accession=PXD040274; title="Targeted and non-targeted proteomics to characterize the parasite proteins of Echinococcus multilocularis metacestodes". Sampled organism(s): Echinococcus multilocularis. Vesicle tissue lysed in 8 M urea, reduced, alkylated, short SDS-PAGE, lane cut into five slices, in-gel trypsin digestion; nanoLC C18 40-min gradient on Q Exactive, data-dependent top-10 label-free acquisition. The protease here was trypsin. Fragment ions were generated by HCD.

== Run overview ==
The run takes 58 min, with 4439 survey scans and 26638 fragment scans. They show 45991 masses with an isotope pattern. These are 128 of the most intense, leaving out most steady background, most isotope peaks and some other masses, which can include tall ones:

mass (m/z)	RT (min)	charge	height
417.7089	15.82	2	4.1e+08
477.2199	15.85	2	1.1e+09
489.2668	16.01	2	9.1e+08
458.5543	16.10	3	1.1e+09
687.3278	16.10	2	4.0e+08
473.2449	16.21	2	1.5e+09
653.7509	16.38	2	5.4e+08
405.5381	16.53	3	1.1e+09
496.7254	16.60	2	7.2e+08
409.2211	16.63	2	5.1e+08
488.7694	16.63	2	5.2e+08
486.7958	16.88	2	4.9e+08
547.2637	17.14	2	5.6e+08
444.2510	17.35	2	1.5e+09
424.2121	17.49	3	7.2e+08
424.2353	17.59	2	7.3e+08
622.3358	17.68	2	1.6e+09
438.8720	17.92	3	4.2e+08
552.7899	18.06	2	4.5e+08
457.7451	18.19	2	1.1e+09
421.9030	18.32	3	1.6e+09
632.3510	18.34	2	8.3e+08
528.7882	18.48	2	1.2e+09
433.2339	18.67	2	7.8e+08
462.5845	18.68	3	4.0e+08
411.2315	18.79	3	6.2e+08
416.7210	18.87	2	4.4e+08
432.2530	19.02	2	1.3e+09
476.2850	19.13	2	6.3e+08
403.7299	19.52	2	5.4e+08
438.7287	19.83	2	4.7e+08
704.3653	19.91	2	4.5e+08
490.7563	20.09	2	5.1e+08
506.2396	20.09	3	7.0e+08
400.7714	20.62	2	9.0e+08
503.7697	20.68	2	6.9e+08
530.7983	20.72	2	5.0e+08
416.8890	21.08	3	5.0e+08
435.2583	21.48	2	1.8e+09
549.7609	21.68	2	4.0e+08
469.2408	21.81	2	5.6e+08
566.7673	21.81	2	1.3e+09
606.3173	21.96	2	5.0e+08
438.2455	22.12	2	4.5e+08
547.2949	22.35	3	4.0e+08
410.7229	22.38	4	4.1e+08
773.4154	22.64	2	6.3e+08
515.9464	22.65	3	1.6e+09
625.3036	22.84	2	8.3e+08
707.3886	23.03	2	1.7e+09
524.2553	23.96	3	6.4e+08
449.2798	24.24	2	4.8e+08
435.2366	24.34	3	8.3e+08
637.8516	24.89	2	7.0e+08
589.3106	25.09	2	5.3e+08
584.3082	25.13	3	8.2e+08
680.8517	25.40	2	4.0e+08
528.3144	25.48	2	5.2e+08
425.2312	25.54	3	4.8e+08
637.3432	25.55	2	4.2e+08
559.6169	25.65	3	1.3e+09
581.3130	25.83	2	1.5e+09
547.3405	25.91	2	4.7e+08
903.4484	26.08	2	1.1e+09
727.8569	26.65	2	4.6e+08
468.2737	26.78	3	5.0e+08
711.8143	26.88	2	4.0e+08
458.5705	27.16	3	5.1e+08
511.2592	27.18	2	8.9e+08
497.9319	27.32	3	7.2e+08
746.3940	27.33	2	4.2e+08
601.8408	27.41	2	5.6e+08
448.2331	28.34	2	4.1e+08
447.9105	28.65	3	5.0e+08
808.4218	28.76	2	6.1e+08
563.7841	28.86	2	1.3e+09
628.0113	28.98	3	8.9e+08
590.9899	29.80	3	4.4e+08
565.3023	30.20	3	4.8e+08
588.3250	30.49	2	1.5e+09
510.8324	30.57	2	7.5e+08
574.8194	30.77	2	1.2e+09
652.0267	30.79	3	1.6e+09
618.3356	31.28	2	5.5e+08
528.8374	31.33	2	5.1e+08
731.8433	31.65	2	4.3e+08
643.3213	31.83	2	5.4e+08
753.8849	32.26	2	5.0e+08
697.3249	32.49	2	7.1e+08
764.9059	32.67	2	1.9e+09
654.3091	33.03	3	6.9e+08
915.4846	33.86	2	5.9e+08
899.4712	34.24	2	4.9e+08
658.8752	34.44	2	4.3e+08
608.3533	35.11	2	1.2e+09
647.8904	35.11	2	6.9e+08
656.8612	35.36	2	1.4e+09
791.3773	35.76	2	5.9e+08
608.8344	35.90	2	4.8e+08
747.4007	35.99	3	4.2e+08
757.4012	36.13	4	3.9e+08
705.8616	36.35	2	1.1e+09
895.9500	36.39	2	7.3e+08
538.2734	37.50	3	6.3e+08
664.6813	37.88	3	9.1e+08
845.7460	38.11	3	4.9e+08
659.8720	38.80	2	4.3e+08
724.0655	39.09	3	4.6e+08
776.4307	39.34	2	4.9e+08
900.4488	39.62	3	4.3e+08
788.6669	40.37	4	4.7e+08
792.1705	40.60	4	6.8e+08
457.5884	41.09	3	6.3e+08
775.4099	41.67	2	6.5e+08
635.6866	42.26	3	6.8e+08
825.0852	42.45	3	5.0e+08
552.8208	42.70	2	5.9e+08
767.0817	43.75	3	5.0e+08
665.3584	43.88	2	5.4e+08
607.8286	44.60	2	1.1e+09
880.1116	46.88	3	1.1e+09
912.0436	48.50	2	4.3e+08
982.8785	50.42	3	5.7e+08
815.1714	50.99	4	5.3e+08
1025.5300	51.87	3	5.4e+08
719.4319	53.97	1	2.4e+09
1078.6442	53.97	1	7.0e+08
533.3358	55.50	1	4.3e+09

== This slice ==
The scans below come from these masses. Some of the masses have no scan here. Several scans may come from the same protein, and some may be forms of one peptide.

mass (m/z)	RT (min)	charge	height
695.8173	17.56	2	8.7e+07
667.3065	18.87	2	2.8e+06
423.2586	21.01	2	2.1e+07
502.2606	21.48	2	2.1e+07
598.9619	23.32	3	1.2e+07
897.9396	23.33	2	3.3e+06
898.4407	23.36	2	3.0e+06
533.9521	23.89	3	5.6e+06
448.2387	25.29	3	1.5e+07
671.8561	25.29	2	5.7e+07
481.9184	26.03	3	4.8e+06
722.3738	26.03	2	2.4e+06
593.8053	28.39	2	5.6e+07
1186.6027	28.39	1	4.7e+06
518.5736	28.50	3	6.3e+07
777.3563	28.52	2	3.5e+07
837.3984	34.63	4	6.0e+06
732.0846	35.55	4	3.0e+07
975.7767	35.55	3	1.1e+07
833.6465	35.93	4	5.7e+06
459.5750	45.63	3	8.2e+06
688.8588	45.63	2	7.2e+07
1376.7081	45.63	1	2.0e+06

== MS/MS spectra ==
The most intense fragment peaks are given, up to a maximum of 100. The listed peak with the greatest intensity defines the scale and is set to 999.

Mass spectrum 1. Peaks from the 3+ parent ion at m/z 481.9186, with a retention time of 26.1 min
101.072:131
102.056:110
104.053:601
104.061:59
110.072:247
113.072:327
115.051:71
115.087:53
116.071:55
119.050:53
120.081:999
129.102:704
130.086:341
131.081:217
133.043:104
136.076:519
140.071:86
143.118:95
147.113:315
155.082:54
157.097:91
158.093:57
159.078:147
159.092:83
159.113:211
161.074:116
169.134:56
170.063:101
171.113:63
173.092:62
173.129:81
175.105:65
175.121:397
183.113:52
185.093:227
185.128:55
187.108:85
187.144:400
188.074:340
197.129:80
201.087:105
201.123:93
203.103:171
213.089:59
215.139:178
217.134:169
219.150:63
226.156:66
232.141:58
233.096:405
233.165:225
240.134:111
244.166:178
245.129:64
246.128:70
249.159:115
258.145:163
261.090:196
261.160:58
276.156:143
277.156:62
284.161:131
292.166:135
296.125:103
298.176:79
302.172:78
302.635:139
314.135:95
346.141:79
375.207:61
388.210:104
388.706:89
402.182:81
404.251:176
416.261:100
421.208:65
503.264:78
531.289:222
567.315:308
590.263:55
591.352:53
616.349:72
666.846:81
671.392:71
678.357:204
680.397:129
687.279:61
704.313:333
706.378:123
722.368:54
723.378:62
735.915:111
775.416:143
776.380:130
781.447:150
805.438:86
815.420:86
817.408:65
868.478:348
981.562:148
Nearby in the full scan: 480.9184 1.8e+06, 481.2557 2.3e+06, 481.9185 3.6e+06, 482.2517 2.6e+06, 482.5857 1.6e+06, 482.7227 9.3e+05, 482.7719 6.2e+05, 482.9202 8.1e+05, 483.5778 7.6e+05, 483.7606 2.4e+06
Proposed peptide: METTLSTLYKEK
Reliability: 99%
From: Pyruvate dehydrogenase E1 component subunit alpha (A0A068Y8I5)
Fragment assignments: imm(E) at 102.056, imm(M) at 104.053, y1-H2O at 129.102, y1-NH3 at 130.086, imm(Y) at 136.076, y1 at 147.113, a2 at 233.096, y2-H2O at 258.145, b2 at 261.090, y2 at 276.156, y4++ at 284.161, internal-TLS at 302.172, y3 at 404.251, internal-YKE at 421.208, y4 at 567.315, y5 at 680.397, y6 at 781.447, y7 at 868.478, y8 at 981.562

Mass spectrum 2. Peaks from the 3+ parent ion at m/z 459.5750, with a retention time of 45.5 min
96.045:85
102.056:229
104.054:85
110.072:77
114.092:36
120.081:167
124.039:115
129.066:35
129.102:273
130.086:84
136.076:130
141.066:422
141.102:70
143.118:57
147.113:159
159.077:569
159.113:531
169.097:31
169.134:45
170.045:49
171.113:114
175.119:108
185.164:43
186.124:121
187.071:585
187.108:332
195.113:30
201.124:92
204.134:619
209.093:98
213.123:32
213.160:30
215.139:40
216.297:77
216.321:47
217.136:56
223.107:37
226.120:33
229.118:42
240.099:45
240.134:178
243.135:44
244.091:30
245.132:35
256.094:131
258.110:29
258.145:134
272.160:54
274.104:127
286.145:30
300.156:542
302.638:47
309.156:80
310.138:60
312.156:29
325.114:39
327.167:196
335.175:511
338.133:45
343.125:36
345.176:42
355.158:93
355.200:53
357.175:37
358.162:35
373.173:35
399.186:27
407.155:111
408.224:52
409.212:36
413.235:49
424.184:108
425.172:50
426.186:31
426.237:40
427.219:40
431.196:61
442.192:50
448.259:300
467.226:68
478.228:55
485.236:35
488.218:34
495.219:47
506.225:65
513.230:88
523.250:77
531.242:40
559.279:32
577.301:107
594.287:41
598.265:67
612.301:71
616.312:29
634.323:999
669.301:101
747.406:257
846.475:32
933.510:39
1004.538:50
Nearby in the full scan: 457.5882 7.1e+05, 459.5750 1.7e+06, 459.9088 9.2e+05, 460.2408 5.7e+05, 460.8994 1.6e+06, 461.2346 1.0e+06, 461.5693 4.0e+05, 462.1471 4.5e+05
Proposed peptide: GESVASVIGELMGK
Reliability: 99%
From: Pyruvate dehydrogenase E1 component subunit alpha (A0A068Y8I5)
Fragment assignments: imm(E) at 102.056, imm(M) at 104.054, y1-H2O at 129.102, y1-NH3 at 130.086, internal-VA-CO at 143.118, y1 at 147.113, a2 at 159.077, internal-VA at 171.113, internal-VI-CO at 185.164, y2-H2O at 186.124, b2 at 187.071, y2-NH3 at 187.108, y2 at 204.134, internal-VI at 213.160, internal-EL-CO at 215.139, internal-LM-CO at 217.136, internal-SVA-H2O at 240.134, internal-EL at 243.135, internal-LM at 245.132, b3-H2O at 256.094, internal-SVA at 258.145, b3 at 274.104, internal-IGE at 300.156, y3 at 335.175, a4 at 345.176, b4-H2O at 355.158, b4 at 373.173, internal-GELM at 431.196, y4 at 448.259, b6-H2O at 513.230, b6 at 531.242, y5 at 577.301, b7-H2O at 612.301, y6-H2O at 616.312, y6 at 634.323, y7 at 747.406, y8 at 846.475, y9 at 933.510, y10 at 1004.538

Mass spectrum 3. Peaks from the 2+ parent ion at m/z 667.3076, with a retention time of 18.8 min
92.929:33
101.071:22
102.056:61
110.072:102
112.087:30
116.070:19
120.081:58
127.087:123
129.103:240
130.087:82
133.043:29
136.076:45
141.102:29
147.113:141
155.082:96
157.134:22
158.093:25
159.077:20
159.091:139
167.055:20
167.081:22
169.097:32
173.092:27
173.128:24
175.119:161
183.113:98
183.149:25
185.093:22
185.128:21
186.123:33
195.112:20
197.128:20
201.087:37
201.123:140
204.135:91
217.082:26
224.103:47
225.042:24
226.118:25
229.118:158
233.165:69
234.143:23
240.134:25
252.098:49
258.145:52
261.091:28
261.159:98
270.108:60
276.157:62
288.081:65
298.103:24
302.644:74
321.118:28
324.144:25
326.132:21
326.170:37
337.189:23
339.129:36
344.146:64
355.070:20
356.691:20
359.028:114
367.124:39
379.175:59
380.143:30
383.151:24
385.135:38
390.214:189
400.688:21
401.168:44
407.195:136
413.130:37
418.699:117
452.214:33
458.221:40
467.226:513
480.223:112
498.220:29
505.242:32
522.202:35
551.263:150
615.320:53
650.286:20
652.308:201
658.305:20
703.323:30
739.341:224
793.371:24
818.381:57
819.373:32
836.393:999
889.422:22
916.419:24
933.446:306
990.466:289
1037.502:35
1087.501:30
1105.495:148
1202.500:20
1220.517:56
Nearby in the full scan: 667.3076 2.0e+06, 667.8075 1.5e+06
Proposed peptide: LDDGPPSTATCTR
Reliability: 99%
From: Pyruvate dehydrogenase E1 component subunit alpha (A0A068Y8I5)
Fragment assignments: imm(R-NH3) at 112.087, internal-GP-CO at 127.087, internal-GP at 155.082, y1-NH3 at 158.093, internal-PS-H2O at 167.081, internal-TA at 173.092, y1 at 175.119, internal-PS at 185.093, internal-PP at 195.112, a2 at 201.123, b2 at 229.118, internal-DGP at 270.108, internal-DDG at 288.081, b3-H2O at 326.132, b3 at 344.146, y3 at 379.175, internal-DDGP at 385.135, b4 at 401.168, y8++ at 418.699, y9-H2O++ at 458.221, y9++ at 467.226, y4 at 480.223, b5 at 498.220, y5 at 551.263, y6 at 652.308, p-H2O++ at 658.305, y7 at 739.341, y8-H2O at 818.381, y8-NH3 at 819.373, y8 at 836.393, y9-NH3 at 916.419, y9 at 933.446, y10 at 990.466, y11 at 1105.495, y12-H2O at 1202.500, y12 at 1220.517

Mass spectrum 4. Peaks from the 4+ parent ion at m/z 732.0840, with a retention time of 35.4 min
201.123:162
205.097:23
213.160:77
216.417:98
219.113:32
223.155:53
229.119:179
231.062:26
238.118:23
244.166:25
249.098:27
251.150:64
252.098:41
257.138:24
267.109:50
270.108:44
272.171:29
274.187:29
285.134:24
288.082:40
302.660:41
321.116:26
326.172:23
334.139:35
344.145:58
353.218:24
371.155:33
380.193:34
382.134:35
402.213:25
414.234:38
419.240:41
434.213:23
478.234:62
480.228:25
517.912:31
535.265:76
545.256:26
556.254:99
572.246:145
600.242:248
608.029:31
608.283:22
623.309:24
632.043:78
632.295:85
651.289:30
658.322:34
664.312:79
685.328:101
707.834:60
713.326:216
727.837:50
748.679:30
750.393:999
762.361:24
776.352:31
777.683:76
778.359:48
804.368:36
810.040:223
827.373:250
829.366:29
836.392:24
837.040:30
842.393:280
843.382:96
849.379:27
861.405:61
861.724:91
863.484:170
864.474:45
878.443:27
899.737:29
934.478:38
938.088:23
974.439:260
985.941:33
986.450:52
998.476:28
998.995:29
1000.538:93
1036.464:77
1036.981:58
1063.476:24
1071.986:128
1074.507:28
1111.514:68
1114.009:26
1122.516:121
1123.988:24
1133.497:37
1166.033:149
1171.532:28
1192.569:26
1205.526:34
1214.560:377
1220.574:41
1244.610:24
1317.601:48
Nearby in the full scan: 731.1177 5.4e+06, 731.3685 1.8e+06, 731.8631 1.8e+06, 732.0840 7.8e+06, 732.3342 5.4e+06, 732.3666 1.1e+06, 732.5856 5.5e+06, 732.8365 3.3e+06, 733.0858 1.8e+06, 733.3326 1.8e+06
Compared with scan 3, this peptide measures about 1591.71 Da heavier. Shared peaks include that scan's b2 and b3. Moved by the same mass, divided by the ion's charge: that scan's y8++ to 1214.560 (y20++ here).
Proposed peptide: LDDGPPSTATC(cam)TREEALHFYETMQR
Reliability: 99%
From: Pyruvate dehydrogenase E1 component subunit alpha (A0A068Y8I5)
Fragment assignments: a2 at 201.123, internal-LH-CO at 223.155, b2 at 229.119, internal-DD at 231.062, internal-LH at 251.150, internal-HF-CO at 257.138, internal-DGP at 270.108, internal-HF at 285.134, internal-DDG at 288.082, b3 at 344.145, y3 at 434.213, y4 at 535.265, y8++ at 556.254, b18+++ at 651.289, y5 at 664.312, p-NH3++++ at 727.837, y18+++ at 748.679, y19+++ at 777.683, y20+++ at 810.040, y6 at 827.373, b9-H2O at 836.392, y21+++ at 842.393, y22+++ at 861.405, y23+++ at 899.737, y24+++ at 938.088, y7 at 974.439, y15++ at 985.941, y15++ isotope at 986.450, y16++ at 1036.464, y17-NH3++ at 1063.476, y17++ at 1071.986, y8 at 1111.514, y18-NH3++ at 1114.009, y18++ at 1122.516, y19++ at 1166.033, y20++ at 1214.560

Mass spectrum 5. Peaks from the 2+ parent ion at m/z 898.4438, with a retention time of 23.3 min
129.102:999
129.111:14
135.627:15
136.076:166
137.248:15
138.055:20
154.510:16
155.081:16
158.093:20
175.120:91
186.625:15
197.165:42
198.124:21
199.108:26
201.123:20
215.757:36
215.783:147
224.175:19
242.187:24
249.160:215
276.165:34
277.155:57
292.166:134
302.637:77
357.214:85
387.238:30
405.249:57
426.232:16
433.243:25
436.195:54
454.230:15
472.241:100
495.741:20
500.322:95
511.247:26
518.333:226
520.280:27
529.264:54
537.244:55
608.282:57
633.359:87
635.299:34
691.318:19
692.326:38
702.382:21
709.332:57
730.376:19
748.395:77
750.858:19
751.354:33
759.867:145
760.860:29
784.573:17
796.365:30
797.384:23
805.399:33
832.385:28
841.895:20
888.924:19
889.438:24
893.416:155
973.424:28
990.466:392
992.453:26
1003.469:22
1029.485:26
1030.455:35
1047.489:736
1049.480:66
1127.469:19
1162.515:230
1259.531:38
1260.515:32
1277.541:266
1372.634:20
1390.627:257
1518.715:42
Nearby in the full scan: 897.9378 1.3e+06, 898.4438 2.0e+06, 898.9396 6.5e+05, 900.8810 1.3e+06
Proposed peptide: LYKLDDGPPSTATC(cam)TR as its M+1 isotope
Reliability: 99%
From: Pyruvate dehydrogenase E1 component subunit alpha (A0A068Y8I5)
Fragment assignments: imm(Y) at 136.076, internal-GP at 155.081, y1-NH3 at 158.093, y1 at 175.120, internal-KL at 242.187, a2 at 249.160, y2 at 276.165, b2 at 277.155, internal-YK at 292.166, internal-KLD at 357.214, b3-H2O at 387.238, b3 at 405.249, y3 at 436.195, internal-PPSTA at 454.230, internal-KLDD at 472.241, y9++ at 495.741, b4-H2O at 500.322, b4 at 518.333, internal-YKLD at 520.280, y4 at 537.244, y5 at 608.282, b5 at 633.359, y6-H2O at 691.318, y6-H2O isotope at 692.326, y6 at 709.332, b6-H2O at 730.376, b6 at 748.395, y14-H2O++ at 750.858, b14-H2O++ at 751.354, y14++ at 759.867, y7 at 796.365, b7 at 805.399, y15-H2O++ at 832.385, p-H2O++ at 888.924, p-NH3++ at 889.438, y8 at 893.416, y9 at 990.466, y10-H2O at 1029.485, y10-NH3 at 1030.455, y10 at 1047.489, y11 at 1162.515, y12-H2O at 1259.531, y12-NH3 at 1260.515, y12 at 1277.541, y13-H2O at 1372.634, y13 at 1390.627, y14 at 1518.715

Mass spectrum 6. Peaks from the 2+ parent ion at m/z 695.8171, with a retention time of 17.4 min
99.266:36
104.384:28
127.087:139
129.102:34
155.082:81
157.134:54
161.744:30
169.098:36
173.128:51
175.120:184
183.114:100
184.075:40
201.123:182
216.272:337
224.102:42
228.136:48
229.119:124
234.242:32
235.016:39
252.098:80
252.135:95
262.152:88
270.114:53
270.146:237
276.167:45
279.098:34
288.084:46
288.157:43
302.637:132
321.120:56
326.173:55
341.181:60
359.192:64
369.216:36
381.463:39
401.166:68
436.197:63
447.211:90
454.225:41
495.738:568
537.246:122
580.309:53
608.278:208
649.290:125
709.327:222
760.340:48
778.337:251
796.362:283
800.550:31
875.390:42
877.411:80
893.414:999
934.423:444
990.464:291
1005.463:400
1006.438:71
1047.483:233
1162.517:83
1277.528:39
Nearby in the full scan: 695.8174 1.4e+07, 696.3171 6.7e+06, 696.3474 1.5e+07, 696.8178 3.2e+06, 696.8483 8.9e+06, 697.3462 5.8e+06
Relative to scan 3, this peptide measures about 57.02 Da heavier. Shared peaks include that scan's b2, b4 and y1. Shifted by that mass: scan 3's y3 to 436.197, y4 to 537.246, y5 to 608.278, y6 to 709.327, y7 to 796.362.
Proposed peptide: LDDGPPSTATC(cam)TR
Reliability: 99%
From: Pyruvate dehydrogenase E1 component subunit alpha (A0A068Y8I5)
Fragment assignments: internal-GP-CO at 127.087, internal-GP at 155.082, y1 at 175.120, a2 at 201.123, b2 at 229.119, internal-GPP at 252.135, y2 at 276.167, internal-DDG at 288.084, b4 at 401.166, y3 at 436.197, y8++ at 447.211, y9++ at 495.738, y4 at 537.246, y5 at 608.278, y6 at 709.327, y7 at 796.362, y8 at 893.414, y9 at 990.464, y10 at 1047.483, y11 at 1162.517, y12 at 1277.528
Further peaks fit a co-eluting peptide: VSTVAGVESNGESR/2 at m/z 696.34, with y2 at 262.152, b3 at 288.157, y6 at 649.290, y7 at 778.337, y9 at 934.423, y10 at 1005.463

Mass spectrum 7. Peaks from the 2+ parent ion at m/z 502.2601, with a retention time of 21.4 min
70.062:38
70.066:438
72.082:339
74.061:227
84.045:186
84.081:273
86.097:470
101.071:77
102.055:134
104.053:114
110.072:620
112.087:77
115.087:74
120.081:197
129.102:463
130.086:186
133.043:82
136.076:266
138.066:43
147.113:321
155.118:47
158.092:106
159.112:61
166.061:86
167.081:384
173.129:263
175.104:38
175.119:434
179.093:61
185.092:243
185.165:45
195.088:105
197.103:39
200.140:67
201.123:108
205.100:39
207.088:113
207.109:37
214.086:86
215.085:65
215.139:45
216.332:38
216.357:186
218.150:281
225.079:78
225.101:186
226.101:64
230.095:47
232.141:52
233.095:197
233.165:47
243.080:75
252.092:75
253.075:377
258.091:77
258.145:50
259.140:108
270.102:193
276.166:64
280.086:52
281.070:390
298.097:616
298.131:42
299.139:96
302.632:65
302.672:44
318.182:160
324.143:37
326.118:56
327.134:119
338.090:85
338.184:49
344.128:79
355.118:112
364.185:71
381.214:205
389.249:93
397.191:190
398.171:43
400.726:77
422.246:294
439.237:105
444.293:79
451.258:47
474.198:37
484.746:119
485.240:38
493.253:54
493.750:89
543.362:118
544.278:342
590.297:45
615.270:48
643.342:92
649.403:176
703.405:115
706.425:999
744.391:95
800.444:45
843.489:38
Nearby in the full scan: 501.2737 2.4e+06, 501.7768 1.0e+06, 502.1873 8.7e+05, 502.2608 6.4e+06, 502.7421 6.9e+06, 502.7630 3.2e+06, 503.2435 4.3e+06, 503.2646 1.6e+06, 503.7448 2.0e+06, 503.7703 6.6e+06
Proposed peptide: C(cam)HGFLITR
Reliability: 99%
From: Pyruvate dehydrogenase E1 component subunit alpha (A0A068Y8I5)
Fragment assignments: imm(T) at 74.061, imm(L/I) at 86.097, imm(H) at 110.072, imm(R-NH3) at 112.087, imm(F) at 120.081, a1 at 133.043, y1-NH3 at 158.092, y1 at 175.119, y2-NH3 at 259.140, a2 at 270.102, y2 at 276.166, b2-H2O at 280.086, b2 at 298.097, internal-GFL at 318.182, b3 at 355.118, y3 at 389.249, y7++ at 422.246, p-H2O++ at 493.253, p-NH3++ at 493.750, b5 at 615.270, y5 at 649.403, y6 at 706.425, y7 at 843.489
Further peaks fit a co-eluting peptide: EMTVYYAK/2 at m/z 502.74, with y1 at 147.113, y2 at 218.150, y3 at 381.214, y4 at 544.278, y5 at 643.342, y6 at 744.391

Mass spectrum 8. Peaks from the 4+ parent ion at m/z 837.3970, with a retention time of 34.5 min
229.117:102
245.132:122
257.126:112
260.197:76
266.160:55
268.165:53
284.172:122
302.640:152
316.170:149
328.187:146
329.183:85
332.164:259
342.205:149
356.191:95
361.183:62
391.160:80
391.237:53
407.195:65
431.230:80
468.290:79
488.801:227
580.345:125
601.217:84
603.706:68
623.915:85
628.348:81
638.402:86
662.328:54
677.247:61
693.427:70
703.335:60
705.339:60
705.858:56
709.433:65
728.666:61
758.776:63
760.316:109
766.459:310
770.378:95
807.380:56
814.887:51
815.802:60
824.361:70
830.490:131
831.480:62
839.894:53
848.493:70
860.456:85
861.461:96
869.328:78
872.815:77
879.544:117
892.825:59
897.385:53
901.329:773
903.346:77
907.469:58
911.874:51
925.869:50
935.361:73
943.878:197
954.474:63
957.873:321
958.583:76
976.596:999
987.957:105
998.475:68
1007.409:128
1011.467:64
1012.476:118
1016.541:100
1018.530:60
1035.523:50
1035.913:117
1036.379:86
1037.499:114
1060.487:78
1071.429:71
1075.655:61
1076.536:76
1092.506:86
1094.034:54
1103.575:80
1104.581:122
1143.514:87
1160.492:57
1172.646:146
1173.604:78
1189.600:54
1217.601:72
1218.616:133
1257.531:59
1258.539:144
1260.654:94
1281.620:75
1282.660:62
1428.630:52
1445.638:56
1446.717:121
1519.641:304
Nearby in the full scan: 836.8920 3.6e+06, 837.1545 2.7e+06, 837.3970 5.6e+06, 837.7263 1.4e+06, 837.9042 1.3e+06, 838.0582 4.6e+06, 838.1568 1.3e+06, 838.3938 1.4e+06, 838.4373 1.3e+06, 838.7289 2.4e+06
Proposed peptide: GGSMHM(ox)YC(cam)HEFYGGNGIVGAQVPLGAGIALHK as its M+2 isotope
Reliability: 40%
Alternative assignments: GGSM(ox)HMYC(cam)HEFYGGNGIVGAQVPLGAGIALHK as its M+2 isotope (30%); GGSM(ox)HMYC(cam)HEFYGGNGIVGAQ(deam)VPLGAGIALHK as its M+1 isotope (25%)
From: Pyruvate dehydrogenase E1 component subunit alpha (A0A068Y8I5)
Fragment assignments under the best match: internal-GAQ at 257.126, y2-H2O at 266.160, internal-PLG at 268.165, y2 at 284.172, internal-VGAQ at 356.191, y4 at 468.290, y10++ at 488.801, b16+++ at 601.217, b10++ at 603.706, y6 at 638.402, b11++ at 677.247, y7 at 709.433, b12++ at 758.776, y8 at 766.459, b14++ at 815.802, b15++ at 872.815, y9 at 879.544, b16-NH3++ at 892.825, b16++ at 901.329, b17++ at 957.873, y10 at 976.596, b18++ at 1007.409, b19++ at 1035.913, b20++ at 1071.429, y11 at 1075.655

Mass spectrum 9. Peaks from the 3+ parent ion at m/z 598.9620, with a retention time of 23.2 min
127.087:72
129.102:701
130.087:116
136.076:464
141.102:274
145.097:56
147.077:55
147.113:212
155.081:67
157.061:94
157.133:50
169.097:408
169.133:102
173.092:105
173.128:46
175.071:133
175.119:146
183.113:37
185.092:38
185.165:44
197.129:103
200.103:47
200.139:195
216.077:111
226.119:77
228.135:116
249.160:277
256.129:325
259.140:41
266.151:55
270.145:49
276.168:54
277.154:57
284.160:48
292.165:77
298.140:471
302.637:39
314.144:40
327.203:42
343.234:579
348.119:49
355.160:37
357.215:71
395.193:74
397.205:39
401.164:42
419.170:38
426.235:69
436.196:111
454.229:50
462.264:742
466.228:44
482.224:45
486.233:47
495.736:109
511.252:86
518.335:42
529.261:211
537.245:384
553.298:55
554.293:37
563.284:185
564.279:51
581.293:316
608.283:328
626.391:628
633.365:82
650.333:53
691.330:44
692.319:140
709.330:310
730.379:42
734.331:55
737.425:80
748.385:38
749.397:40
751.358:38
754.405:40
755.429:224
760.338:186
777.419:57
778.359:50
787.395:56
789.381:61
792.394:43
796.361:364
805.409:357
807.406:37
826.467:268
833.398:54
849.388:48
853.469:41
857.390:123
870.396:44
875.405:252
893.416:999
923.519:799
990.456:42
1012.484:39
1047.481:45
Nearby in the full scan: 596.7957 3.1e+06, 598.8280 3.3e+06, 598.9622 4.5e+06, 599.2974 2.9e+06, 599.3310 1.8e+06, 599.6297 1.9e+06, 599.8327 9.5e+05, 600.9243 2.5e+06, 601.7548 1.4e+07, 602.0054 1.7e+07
Against scan 6, this peptide measures about 404.24 Da heavier. Shared peaks include scan 6's y4, y5, y6, y7, y8, y9, y9++ and y10. Shifted by that mass: scan 6's b2 to 633.365 (b5 here), b4 to 805.409 (b7 here).
Proposed peptide: LYKLDDGPPSTATC(cam)TR
Reliability: 99%
From: Pyruvate dehydrogenase E1 component subunit alpha (A0A068Y8I5)
Fragment assignments: imm(Y) at 136.076, y1 at 175.119, a2 at 249.160, b2-H2O at 259.140, y2 at 276.168, b2 at 277.154, internal-KLD at 357.215, internal-LDDG at 401.164, y3-NH3 at 419.170, y3 at 436.196, internal-PPSTA at 454.229, y9++ at 495.736, b4 at 518.335, y4 at 537.245, y5 at 608.283, b5 at 633.365, y6 at 709.330, b6-H2O at 730.379, b6 at 748.385, b14-H2O++ at 751.358, a7 at 777.419, y7-H2O at 778.359, b7-H2O at 787.395, y7 at 796.361, b7 at 805.409, y8-H2O at 875.405, y8 at 893.416, y9 at 990.456, y10 at 1047.481

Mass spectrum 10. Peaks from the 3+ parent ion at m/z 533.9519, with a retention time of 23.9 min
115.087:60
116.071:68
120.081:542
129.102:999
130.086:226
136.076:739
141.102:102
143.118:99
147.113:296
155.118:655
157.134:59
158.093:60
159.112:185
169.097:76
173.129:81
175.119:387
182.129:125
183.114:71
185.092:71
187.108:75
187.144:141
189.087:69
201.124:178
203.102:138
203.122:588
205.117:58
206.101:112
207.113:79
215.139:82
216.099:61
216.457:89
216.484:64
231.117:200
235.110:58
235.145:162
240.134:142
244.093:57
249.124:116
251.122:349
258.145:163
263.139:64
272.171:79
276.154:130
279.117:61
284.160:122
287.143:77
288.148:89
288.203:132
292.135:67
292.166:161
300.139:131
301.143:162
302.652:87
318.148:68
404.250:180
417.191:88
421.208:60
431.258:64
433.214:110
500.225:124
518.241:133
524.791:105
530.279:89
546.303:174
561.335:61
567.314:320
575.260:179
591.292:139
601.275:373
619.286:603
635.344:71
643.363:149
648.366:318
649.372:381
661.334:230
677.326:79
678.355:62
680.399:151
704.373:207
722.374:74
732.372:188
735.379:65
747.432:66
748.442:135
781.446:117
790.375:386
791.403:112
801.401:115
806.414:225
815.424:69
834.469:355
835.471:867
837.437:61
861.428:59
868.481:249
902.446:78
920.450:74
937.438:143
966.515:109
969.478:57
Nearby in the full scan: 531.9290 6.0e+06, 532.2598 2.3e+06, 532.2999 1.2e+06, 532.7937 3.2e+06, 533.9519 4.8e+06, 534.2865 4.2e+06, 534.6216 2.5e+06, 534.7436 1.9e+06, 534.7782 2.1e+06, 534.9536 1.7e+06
Relative to scan 1, this peptide measures about 156.10 Da heavier. Recurring here: that scan's y1, y2, y3, y4, y4++, y5, y6 and y7. Moved by the same mass: scan 1's b2 to 417.191 (b3 here).
Proposed peptide: RMETTLSTLYKEK
Reliability: 99%
From: Pyruvate dehydrogenase E1 component subunit alpha (A0A068Y8I5)
Fragment assignments: y1-H2O at 129.102, y1-NH3 at 130.086, imm(Y) at 136.076, y1 at 147.113, y2-H2O at 258.145, y2 at 276.154, y4++ at 284.160, b2 at 288.148, b5-H2O++ at 301.143, y3 at 404.250, b3 at 417.191, internal-YKE at 421.208, b4-H2O at 500.225, b4 at 518.241, y4 at 567.314, a5 at 591.292, b5-H2O at 601.275, b5 at 619.286, y5 at 680.399, a6 at 704.373, y12++ at 722.374, b6 at 732.372, y6 at 781.446, y7 at 868.481, b8-H2O at 902.446, b8 at 920.450
Further peaks fit a co-eluting peptide: MFEDLGNSR/2 at m/z 534.74, with y1 at 175.119, b2 at 279.117, y4 at 433.214, y5 at 546.303, y7 at 790.375, y8 at 937.438

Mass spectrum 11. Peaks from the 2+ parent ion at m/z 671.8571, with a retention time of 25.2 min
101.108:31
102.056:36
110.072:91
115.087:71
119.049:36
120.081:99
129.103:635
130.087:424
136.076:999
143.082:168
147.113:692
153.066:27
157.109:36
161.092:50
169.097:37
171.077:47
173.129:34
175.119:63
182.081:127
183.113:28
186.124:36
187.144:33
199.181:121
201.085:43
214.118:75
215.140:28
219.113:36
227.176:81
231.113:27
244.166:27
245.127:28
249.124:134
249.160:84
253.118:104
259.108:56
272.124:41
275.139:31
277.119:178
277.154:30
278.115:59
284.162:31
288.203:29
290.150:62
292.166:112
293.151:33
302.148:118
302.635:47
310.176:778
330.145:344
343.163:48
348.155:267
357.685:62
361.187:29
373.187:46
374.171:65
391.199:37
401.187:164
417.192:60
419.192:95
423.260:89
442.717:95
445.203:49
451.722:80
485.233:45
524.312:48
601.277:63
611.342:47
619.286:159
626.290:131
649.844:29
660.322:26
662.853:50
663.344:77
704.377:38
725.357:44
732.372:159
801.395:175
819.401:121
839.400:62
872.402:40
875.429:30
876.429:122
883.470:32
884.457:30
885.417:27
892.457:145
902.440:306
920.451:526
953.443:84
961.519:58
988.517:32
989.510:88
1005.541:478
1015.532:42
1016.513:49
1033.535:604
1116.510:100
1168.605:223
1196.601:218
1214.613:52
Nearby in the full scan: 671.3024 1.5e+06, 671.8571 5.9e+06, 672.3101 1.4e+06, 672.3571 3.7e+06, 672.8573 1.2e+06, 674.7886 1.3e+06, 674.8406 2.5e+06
Against scan 10, the neutral mass is about 257.13 Da lighter. Recurring here: scan 10's b3, b5, b6, b8 and y1. Shifted by that mass: scan 10's y4 to 310.176 (y2 here), y5 to 423.260 (y3 here), y6 to 524.312 (y4 here), y7 to 611.342 (y5 here).
Proposed peptide: RMETTLSTLYK
Reliability: 99%
From: Pyruvate dehydrogenase E1 component subunit alpha (A0A068Y8I5)
Fragment assignments: imm(K) at 101.108, imm(E) at 102.056, y1-H2O at 129.103, y1-NH3 at 130.087, imm(Y) at 136.076, y1 at 147.113, internal-TL-CO at 187.144, internal-TL at 215.140, internal-LY-CO at 249.160, internal-LY at 277.154, y2-H2O at 292.166, y2-NH3 at 293.151, y2 at 310.176, b6-H2O++ at 357.685, b3 at 417.192, y3 at 423.260, b8-H2O++ at 451.722, y4 at 524.312, b5-H2O at 601.277, y5 at 611.342, b5 at 619.286, p-H2O++ at 662.853, p-NH3++ at 663.344, a6 at 704.377, b6 at 732.372, b7-H2O at 801.395, b7 at 819.401, a8 at 892.457, b8-H2O at 902.440, b8 at 920.451, a9 at 1005.541, b9-H2O at 1015.532, b9-NH3 at 1016.513, b9 at 1033.535, a10 at 1168.605, b10 at 1196.601

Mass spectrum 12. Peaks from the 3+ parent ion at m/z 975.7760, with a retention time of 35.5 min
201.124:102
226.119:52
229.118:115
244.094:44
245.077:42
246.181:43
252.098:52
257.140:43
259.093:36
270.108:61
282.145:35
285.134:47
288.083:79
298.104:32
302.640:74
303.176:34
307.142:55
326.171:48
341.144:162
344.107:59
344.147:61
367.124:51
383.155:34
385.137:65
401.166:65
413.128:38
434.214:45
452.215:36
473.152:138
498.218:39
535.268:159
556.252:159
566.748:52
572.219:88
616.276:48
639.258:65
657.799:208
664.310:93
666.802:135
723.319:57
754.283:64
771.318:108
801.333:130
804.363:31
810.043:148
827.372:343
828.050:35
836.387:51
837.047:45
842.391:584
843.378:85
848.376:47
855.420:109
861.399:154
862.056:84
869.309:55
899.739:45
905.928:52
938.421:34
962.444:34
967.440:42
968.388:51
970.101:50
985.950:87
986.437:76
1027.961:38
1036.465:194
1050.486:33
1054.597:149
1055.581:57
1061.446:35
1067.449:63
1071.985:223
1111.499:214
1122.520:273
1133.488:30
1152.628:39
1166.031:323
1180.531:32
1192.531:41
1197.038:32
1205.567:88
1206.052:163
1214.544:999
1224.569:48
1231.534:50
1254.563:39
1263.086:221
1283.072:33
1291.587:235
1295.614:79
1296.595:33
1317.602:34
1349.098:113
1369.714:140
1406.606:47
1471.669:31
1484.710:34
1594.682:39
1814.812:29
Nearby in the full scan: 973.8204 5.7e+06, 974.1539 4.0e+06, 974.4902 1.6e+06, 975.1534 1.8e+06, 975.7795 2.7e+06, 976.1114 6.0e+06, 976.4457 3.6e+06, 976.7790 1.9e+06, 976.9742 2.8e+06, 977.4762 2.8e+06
Same neutral mass as scan 4, at another charge and at about the same time. The peaks in common include scan 4's y15++, y16++, y17++, y18++, y19++, y20++, y22+++ and y23+++.
Proposed peptide: LDDGPPSTATC(cam)TREEALHFYETMQR
Reliability: 99%
From: Pyruvate dehydrogenase E1 component subunit alpha (A0A068Y8I5)
Fragment assignments: a2 at 201.124, b2 at 229.118, internal-HF-CO at 257.140, internal-EE at 259.093, internal-DGP at 270.108, internal-PPS at 282.145, internal-HF at 285.134, internal-DDG at 288.083, y2 at 303.176, b3 at 344.147, b4-H2O at 383.155, internal-DDGP at 385.137, b4 at 401.166, y3 at 434.214, b5 at 498.218, y4 at 535.268, y8++ at 556.252, y5 at 664.310, y6 at 827.372, b9-H2O at 836.387, y13++ at 855.420, y22+++ at 861.399, y23+++ at 899.739, y14++ at 905.928, b18-H2O++ at 967.440, p-NH3+++ at 970.101, y15++ at 985.950, y16-NH3++ at 1027.961, y16++ at 1036.465, y17++ at 1071.985, y8 at 1111.499, y18++ at 1122.520, y19++ at 1166.031, y20-H2O++ at 1205.567, y20-NH3++ at 1206.052, y20++ at 1214.544, y9 at 1224.569, y21-NH3++ at 1254.563, y21++ at 1263.086, y22-NH3++ at 1283.072, y22++ at 1291.587, y10 at 1295.614, y23++ at 1349.098, y24++ at 1406.606, b17 at 1814.812

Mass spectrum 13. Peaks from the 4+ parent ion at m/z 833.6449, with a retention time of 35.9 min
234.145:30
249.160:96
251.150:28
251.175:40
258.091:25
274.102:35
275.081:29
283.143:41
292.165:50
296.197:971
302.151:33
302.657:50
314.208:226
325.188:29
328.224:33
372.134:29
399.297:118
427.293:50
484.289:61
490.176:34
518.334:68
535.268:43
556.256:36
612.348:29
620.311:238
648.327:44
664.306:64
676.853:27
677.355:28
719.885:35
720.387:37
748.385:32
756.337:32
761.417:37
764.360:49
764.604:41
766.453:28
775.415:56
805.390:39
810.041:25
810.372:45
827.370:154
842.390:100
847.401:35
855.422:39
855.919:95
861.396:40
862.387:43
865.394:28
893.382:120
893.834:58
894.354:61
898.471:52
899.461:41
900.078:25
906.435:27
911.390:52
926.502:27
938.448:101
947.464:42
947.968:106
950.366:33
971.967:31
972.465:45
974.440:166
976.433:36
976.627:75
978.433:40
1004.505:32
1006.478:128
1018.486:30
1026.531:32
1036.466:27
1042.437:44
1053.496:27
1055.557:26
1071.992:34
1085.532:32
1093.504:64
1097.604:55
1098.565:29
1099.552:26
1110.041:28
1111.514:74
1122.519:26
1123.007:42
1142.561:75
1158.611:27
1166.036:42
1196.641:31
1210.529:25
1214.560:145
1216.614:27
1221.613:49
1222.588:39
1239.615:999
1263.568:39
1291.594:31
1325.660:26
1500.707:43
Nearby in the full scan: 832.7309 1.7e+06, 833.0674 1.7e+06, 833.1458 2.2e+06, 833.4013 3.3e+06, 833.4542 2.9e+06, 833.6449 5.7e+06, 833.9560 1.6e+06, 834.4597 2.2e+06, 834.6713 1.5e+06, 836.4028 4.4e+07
Proposed peptide: LYKLDDGPPSTATC(cam)TREEALHFYETMQR as its M+2 isotope
Reliability: 99%
From: Pyruvate dehydrogenase E1 component subunit alpha (A0A068Y8I5)
Fragment assignments: a2 at 249.160, b4 at 518.334, y4 at 535.268, y8++ at 556.256, y5 at 664.306, b6 at 748.385, y20+++ at 810.041, y20+++ isotope at 810.372, y6 at 827.370, y21+++ at 842.390, y13++ at 855.422, y13++ isotope at 855.919, y22+++ at 861.396, y7 at 974.440, y26+++ at 1018.486, y16++ at 1036.466, b19++ at 1053.496, y17++ at 1071.992, y8-H2O at 1093.504, b20++ at 1110.041, y8 at 1111.514, y18++ at 1122.519, y19++ at 1166.036, y20++ at 1214.560, y22++ at 1291.594

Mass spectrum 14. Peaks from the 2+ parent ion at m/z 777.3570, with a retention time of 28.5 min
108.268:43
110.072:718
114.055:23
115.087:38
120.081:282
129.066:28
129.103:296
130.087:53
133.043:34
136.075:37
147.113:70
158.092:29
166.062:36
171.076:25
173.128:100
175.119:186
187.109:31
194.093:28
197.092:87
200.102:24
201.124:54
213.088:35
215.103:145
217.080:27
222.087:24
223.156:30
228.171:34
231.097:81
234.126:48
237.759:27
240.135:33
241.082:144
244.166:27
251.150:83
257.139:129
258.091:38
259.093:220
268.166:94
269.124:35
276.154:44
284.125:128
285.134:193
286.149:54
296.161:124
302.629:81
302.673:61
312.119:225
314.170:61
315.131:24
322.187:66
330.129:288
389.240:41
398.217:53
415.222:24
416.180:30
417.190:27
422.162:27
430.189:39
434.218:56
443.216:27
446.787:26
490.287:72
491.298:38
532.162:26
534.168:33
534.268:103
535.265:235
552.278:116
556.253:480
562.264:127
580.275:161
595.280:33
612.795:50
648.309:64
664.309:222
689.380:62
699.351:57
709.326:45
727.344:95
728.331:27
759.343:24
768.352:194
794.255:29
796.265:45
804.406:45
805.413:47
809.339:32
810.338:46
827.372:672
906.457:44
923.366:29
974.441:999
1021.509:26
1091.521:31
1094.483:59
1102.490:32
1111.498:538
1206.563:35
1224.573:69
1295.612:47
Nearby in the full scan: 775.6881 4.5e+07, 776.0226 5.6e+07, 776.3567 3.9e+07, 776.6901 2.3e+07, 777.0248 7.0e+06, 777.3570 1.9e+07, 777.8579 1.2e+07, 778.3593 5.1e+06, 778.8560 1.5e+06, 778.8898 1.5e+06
Relative to scan 12, this peptide measures about 1371.61 Da lighter. Shared peaks include scan 12's y3, y4, y5, y6, y8, y8++, y9 and y10. Moved by the same mass: scan 12's b17 to 443.216 (b4 here).
Proposed peptide: EEALHFYETMQR
Reliability: 99%
From: Pyruvate dehydrogenase E1 component subunit alpha (A0A068Y8I5)
Fragment assignments: imm(H) at 110.072, imm(F) at 120.081, imm(Y) at 136.075, y1-NH3 at 158.092, y1 at 175.119, internal-LH-CO at 223.156, a2 at 231.097, b2-H2O at 241.082, internal-LH at 251.150, internal-HF-CO at 257.139, b2 at 259.093, internal-HF at 285.134, y2-NH3 at 286.149, internal-EAL-H2O at 296.161, b3-H2O at 312.119, internal-EAL at 314.170, internal-ALH at 322.187, b3 at 330.129, internal-LHF at 398.217, a4 at 415.222, y3-NH3 at 417.190, y3 at 434.218, b4 at 443.216, y4 at 535.265, a5 at 552.278, y8++ at 556.253, b5-H2O at 562.264, b5 at 580.275, y9++ at 612.795, y10++ at 648.309, y5 at 664.309, a6 at 699.351, b6-H2O at 709.326, b6 at 727.344, p-H2O++ at 768.352, y6-NH3 at 810.338, y6 at 827.372, y7 at 974.441, b9-H2O at 1102.490, y8 at 1111.498, y9-H2O at 1206.563, y9 at 1224.573, y10 at 1295.612

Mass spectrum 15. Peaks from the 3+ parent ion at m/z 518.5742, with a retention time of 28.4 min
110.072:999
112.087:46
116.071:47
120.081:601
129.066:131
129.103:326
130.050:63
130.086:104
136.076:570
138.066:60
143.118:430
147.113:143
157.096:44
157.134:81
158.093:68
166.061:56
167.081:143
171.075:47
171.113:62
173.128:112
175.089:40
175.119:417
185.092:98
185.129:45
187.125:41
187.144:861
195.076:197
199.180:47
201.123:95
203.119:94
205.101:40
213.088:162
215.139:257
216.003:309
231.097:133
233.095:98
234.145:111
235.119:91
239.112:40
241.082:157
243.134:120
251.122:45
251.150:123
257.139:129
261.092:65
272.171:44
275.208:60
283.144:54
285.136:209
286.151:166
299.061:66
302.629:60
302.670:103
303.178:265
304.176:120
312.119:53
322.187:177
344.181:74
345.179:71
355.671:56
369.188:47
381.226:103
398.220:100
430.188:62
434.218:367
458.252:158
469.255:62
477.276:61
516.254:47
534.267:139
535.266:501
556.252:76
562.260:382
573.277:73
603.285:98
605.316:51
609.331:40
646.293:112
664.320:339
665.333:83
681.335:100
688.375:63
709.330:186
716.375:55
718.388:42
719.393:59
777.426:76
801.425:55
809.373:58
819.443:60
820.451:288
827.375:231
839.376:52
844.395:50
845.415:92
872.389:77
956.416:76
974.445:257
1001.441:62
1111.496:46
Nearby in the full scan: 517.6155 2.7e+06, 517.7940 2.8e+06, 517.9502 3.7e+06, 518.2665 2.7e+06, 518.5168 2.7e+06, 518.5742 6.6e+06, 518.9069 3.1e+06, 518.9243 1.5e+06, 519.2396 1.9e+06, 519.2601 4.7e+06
Same neutral mass as scan 14, in a different charge state and at about the same time. The peaks in common include that scan's y1, y3, y4, y6, y7, y8 and y8++.
Proposed peptide: EEALHFYETMQR
Reliability: 99%
From: Pyruvate dehydrogenase E1 component subunit alpha (A0A068Y8I5)
Fragment assignments: imm(H) at 110.072, imm(R-NH3) at 112.087, imm(F) at 120.081, imm(Y) at 136.076, internal-AL-CO at 157.134, y1-NH3 at 158.093, y1 at 175.119, internal-AL at 185.129, internal-TM-CO at 205.101, a2 at 231.097, internal-TM at 233.095, b2-H2O at 241.082, internal-LH at 251.150, internal-HF-CO at 257.139, internal-HF at 285.136, y2-NH3 at 286.151, y2 at 303.178, b3-H2O at 312.119, internal-ALH at 322.187, internal-LHF at 398.220, y3 at 434.218, internal-ALHF at 469.255, y4 at 535.266, y8++ at 556.252, b5-H2O at 562.260, y5-H2O at 646.293, b6-H2O at 709.330, y6 at 827.375, b7-H2O at 872.389, y7 at 974.445, b8-H2O at 1001.441, y8 at 1111.496

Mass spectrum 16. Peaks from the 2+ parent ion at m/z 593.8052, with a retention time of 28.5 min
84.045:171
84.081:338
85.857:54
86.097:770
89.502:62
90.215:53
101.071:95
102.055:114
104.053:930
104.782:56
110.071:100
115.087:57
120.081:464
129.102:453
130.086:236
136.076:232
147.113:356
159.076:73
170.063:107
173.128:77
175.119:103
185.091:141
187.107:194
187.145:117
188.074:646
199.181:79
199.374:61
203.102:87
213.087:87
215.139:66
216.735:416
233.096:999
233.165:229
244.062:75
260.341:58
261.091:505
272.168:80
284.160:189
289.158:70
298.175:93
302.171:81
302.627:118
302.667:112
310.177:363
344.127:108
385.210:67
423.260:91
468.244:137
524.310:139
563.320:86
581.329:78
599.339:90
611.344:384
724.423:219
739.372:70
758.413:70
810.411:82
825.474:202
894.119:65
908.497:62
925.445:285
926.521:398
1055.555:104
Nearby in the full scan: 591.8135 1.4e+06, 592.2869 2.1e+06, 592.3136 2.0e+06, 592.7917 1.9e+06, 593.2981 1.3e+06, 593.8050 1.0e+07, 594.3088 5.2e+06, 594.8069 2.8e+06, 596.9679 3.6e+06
Compared with scan 11, this peptide measures about 156.10 Da lighter. Recurring here: scan 11's y1, y2, y3, y4 and y5. Moved by the same mass: scan 11's b3 to 261.091 (b2 here).
Proposed peptide: METTLSTLYK
Reliability: 99%
From: Pyruvate dehydrogenase E1 component subunit alpha (A0A068Y8I5)
Fragment assignments: imm(E-H2O) at 84.045, imm(K-NH3) at 84.081, imm(L/I) at 86.097, imm(E) at 102.055, imm(M) at 104.053, y1-H2O at 129.102, y1-NH3 at 130.086, imm(Y) at 136.076, y1 at 147.113, internal-TT-H2O at 185.091, internal-TL-CO at 187.145, internal-TT at 203.102, internal-TL at 215.139, a2 at 233.096, b2 at 261.091, internal-TLS-H2O at 284.160, internal-TLS at 302.171, y2 at 310.177, b3-H2O at 344.127, y3 at 423.260, y4 at 524.310, y5 at 611.344, y6 at 724.423, y7 at 825.474, y8 at 926.521, y9 at 1055.555

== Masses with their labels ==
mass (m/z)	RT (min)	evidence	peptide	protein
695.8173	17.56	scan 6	LDDGPPSTATC(cam)TR	Pyruvate dehydrogenase E1 component subunit alpha (A0A068Y8I5)
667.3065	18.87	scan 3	LDDGPPSTATCTR	Pyruvate dehydrogenase E1 component subunit alpha (A0A068Y8I5)
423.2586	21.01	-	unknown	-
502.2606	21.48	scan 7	C(cam)HGFLITR	Pyruvate dehydrogenase E1 component subunit alpha (A0A068Y8I5)
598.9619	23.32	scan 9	LYKLDDGPPSTATC(cam)TR	Pyruvate dehydrogenase E1 component subunit alpha (A0A068Y8I5)
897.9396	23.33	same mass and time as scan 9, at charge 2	LYKLDDGPPSTATC(cam)TR	Pyruvate dehydrogenase E1 component subunit alpha (A0A068Y8I5)
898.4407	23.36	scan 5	LYKLDDGPPSTATC(cam)TR as its M+1 isotope	Pyruvate dehydrogenase E1 component subunit alpha (A0A068Y8I5)
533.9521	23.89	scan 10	RMETTLSTLYKEK	Pyruvate dehydrogenase E1 component subunit alpha (A0A068Y8I5)
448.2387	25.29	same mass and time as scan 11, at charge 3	RMETTLSTLYK	Pyruvate dehydrogenase E1 component subunit alpha (A0A068Y8I5)
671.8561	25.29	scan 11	RMETTLSTLYK	Pyruvate dehydrogenase E1 component subunit alpha (A0A068Y8I5)
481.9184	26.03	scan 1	METTLSTLYKEK	Pyruvate dehydrogenase E1 component subunit alpha (A0A068Y8I5)
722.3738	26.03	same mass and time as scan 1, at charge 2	METTLSTLYKEK	Pyruvate dehydrogenase E1 component subunit alpha (A0A068Y8I5)
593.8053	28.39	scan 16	METTLSTLYK	Pyruvate dehydrogenase E1 component subunit alpha (A0A068Y8I5)
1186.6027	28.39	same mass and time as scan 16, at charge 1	METTLSTLYK	Pyruvate dehydrogenase E1 component subunit alpha (A0A068Y8I5)
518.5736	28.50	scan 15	EEALHFYETMQR	Pyruvate dehydrogenase E1 component subunit alpha (A0A068Y8I5)
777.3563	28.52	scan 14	EEALHFYETMQR	Pyruvate dehydrogenase E1 component subunit alpha (A0A068Y8I5)
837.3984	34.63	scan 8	GGSMHM(ox)YC(cam)HEFYGGNGIVGAQVPLGAGIALHK as its M+2 isotope (modification uncertain)	Pyruvate dehydrogenase E1 component subunit alpha (A0A068Y8I5)
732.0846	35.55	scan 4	LDDGPPSTATC(cam)TREEALHFYETMQR	Pyruvate dehydrogenase E1 component subunit alpha (A0A068Y8I5)
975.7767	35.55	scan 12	LDDGPPSTATC(cam)TREEALHFYETMQR	Pyruvate dehydrogenase E1 component subunit alpha (A0A068Y8I5)
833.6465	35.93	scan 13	LYKLDDGPPSTATC(cam)TREEALHFYETMQR as its M+2 isotope	Pyruvate dehydrogenase E1 component subunit alpha (A0A068Y8I5)
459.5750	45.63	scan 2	GESVASVIGELMGK	Pyruvate dehydrogenase E1 component subunit alpha (A0A068Y8I5)
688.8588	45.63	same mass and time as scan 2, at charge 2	GESVASVIGELMGK	Pyruvate dehydrogenase E1 component subunit alpha (A0A068Y8I5)
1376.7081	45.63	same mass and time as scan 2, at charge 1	GESVASVIGELMGK	Pyruvate dehydrogenase E1 component subunit alpha (A0A068Y8I5)

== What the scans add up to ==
- Scans 1, 2, 3, 4, 5, 6, 7, 8, 9, 10, 11, 12, 13, 14, 15 and 16: 12 peptides of Pyruvate dehydrogenase E1 component subunit alpha (A0A068Y8I5). These scans cover residues 36-63, 66-78, 113-134 and 143-174 of its 384 residues.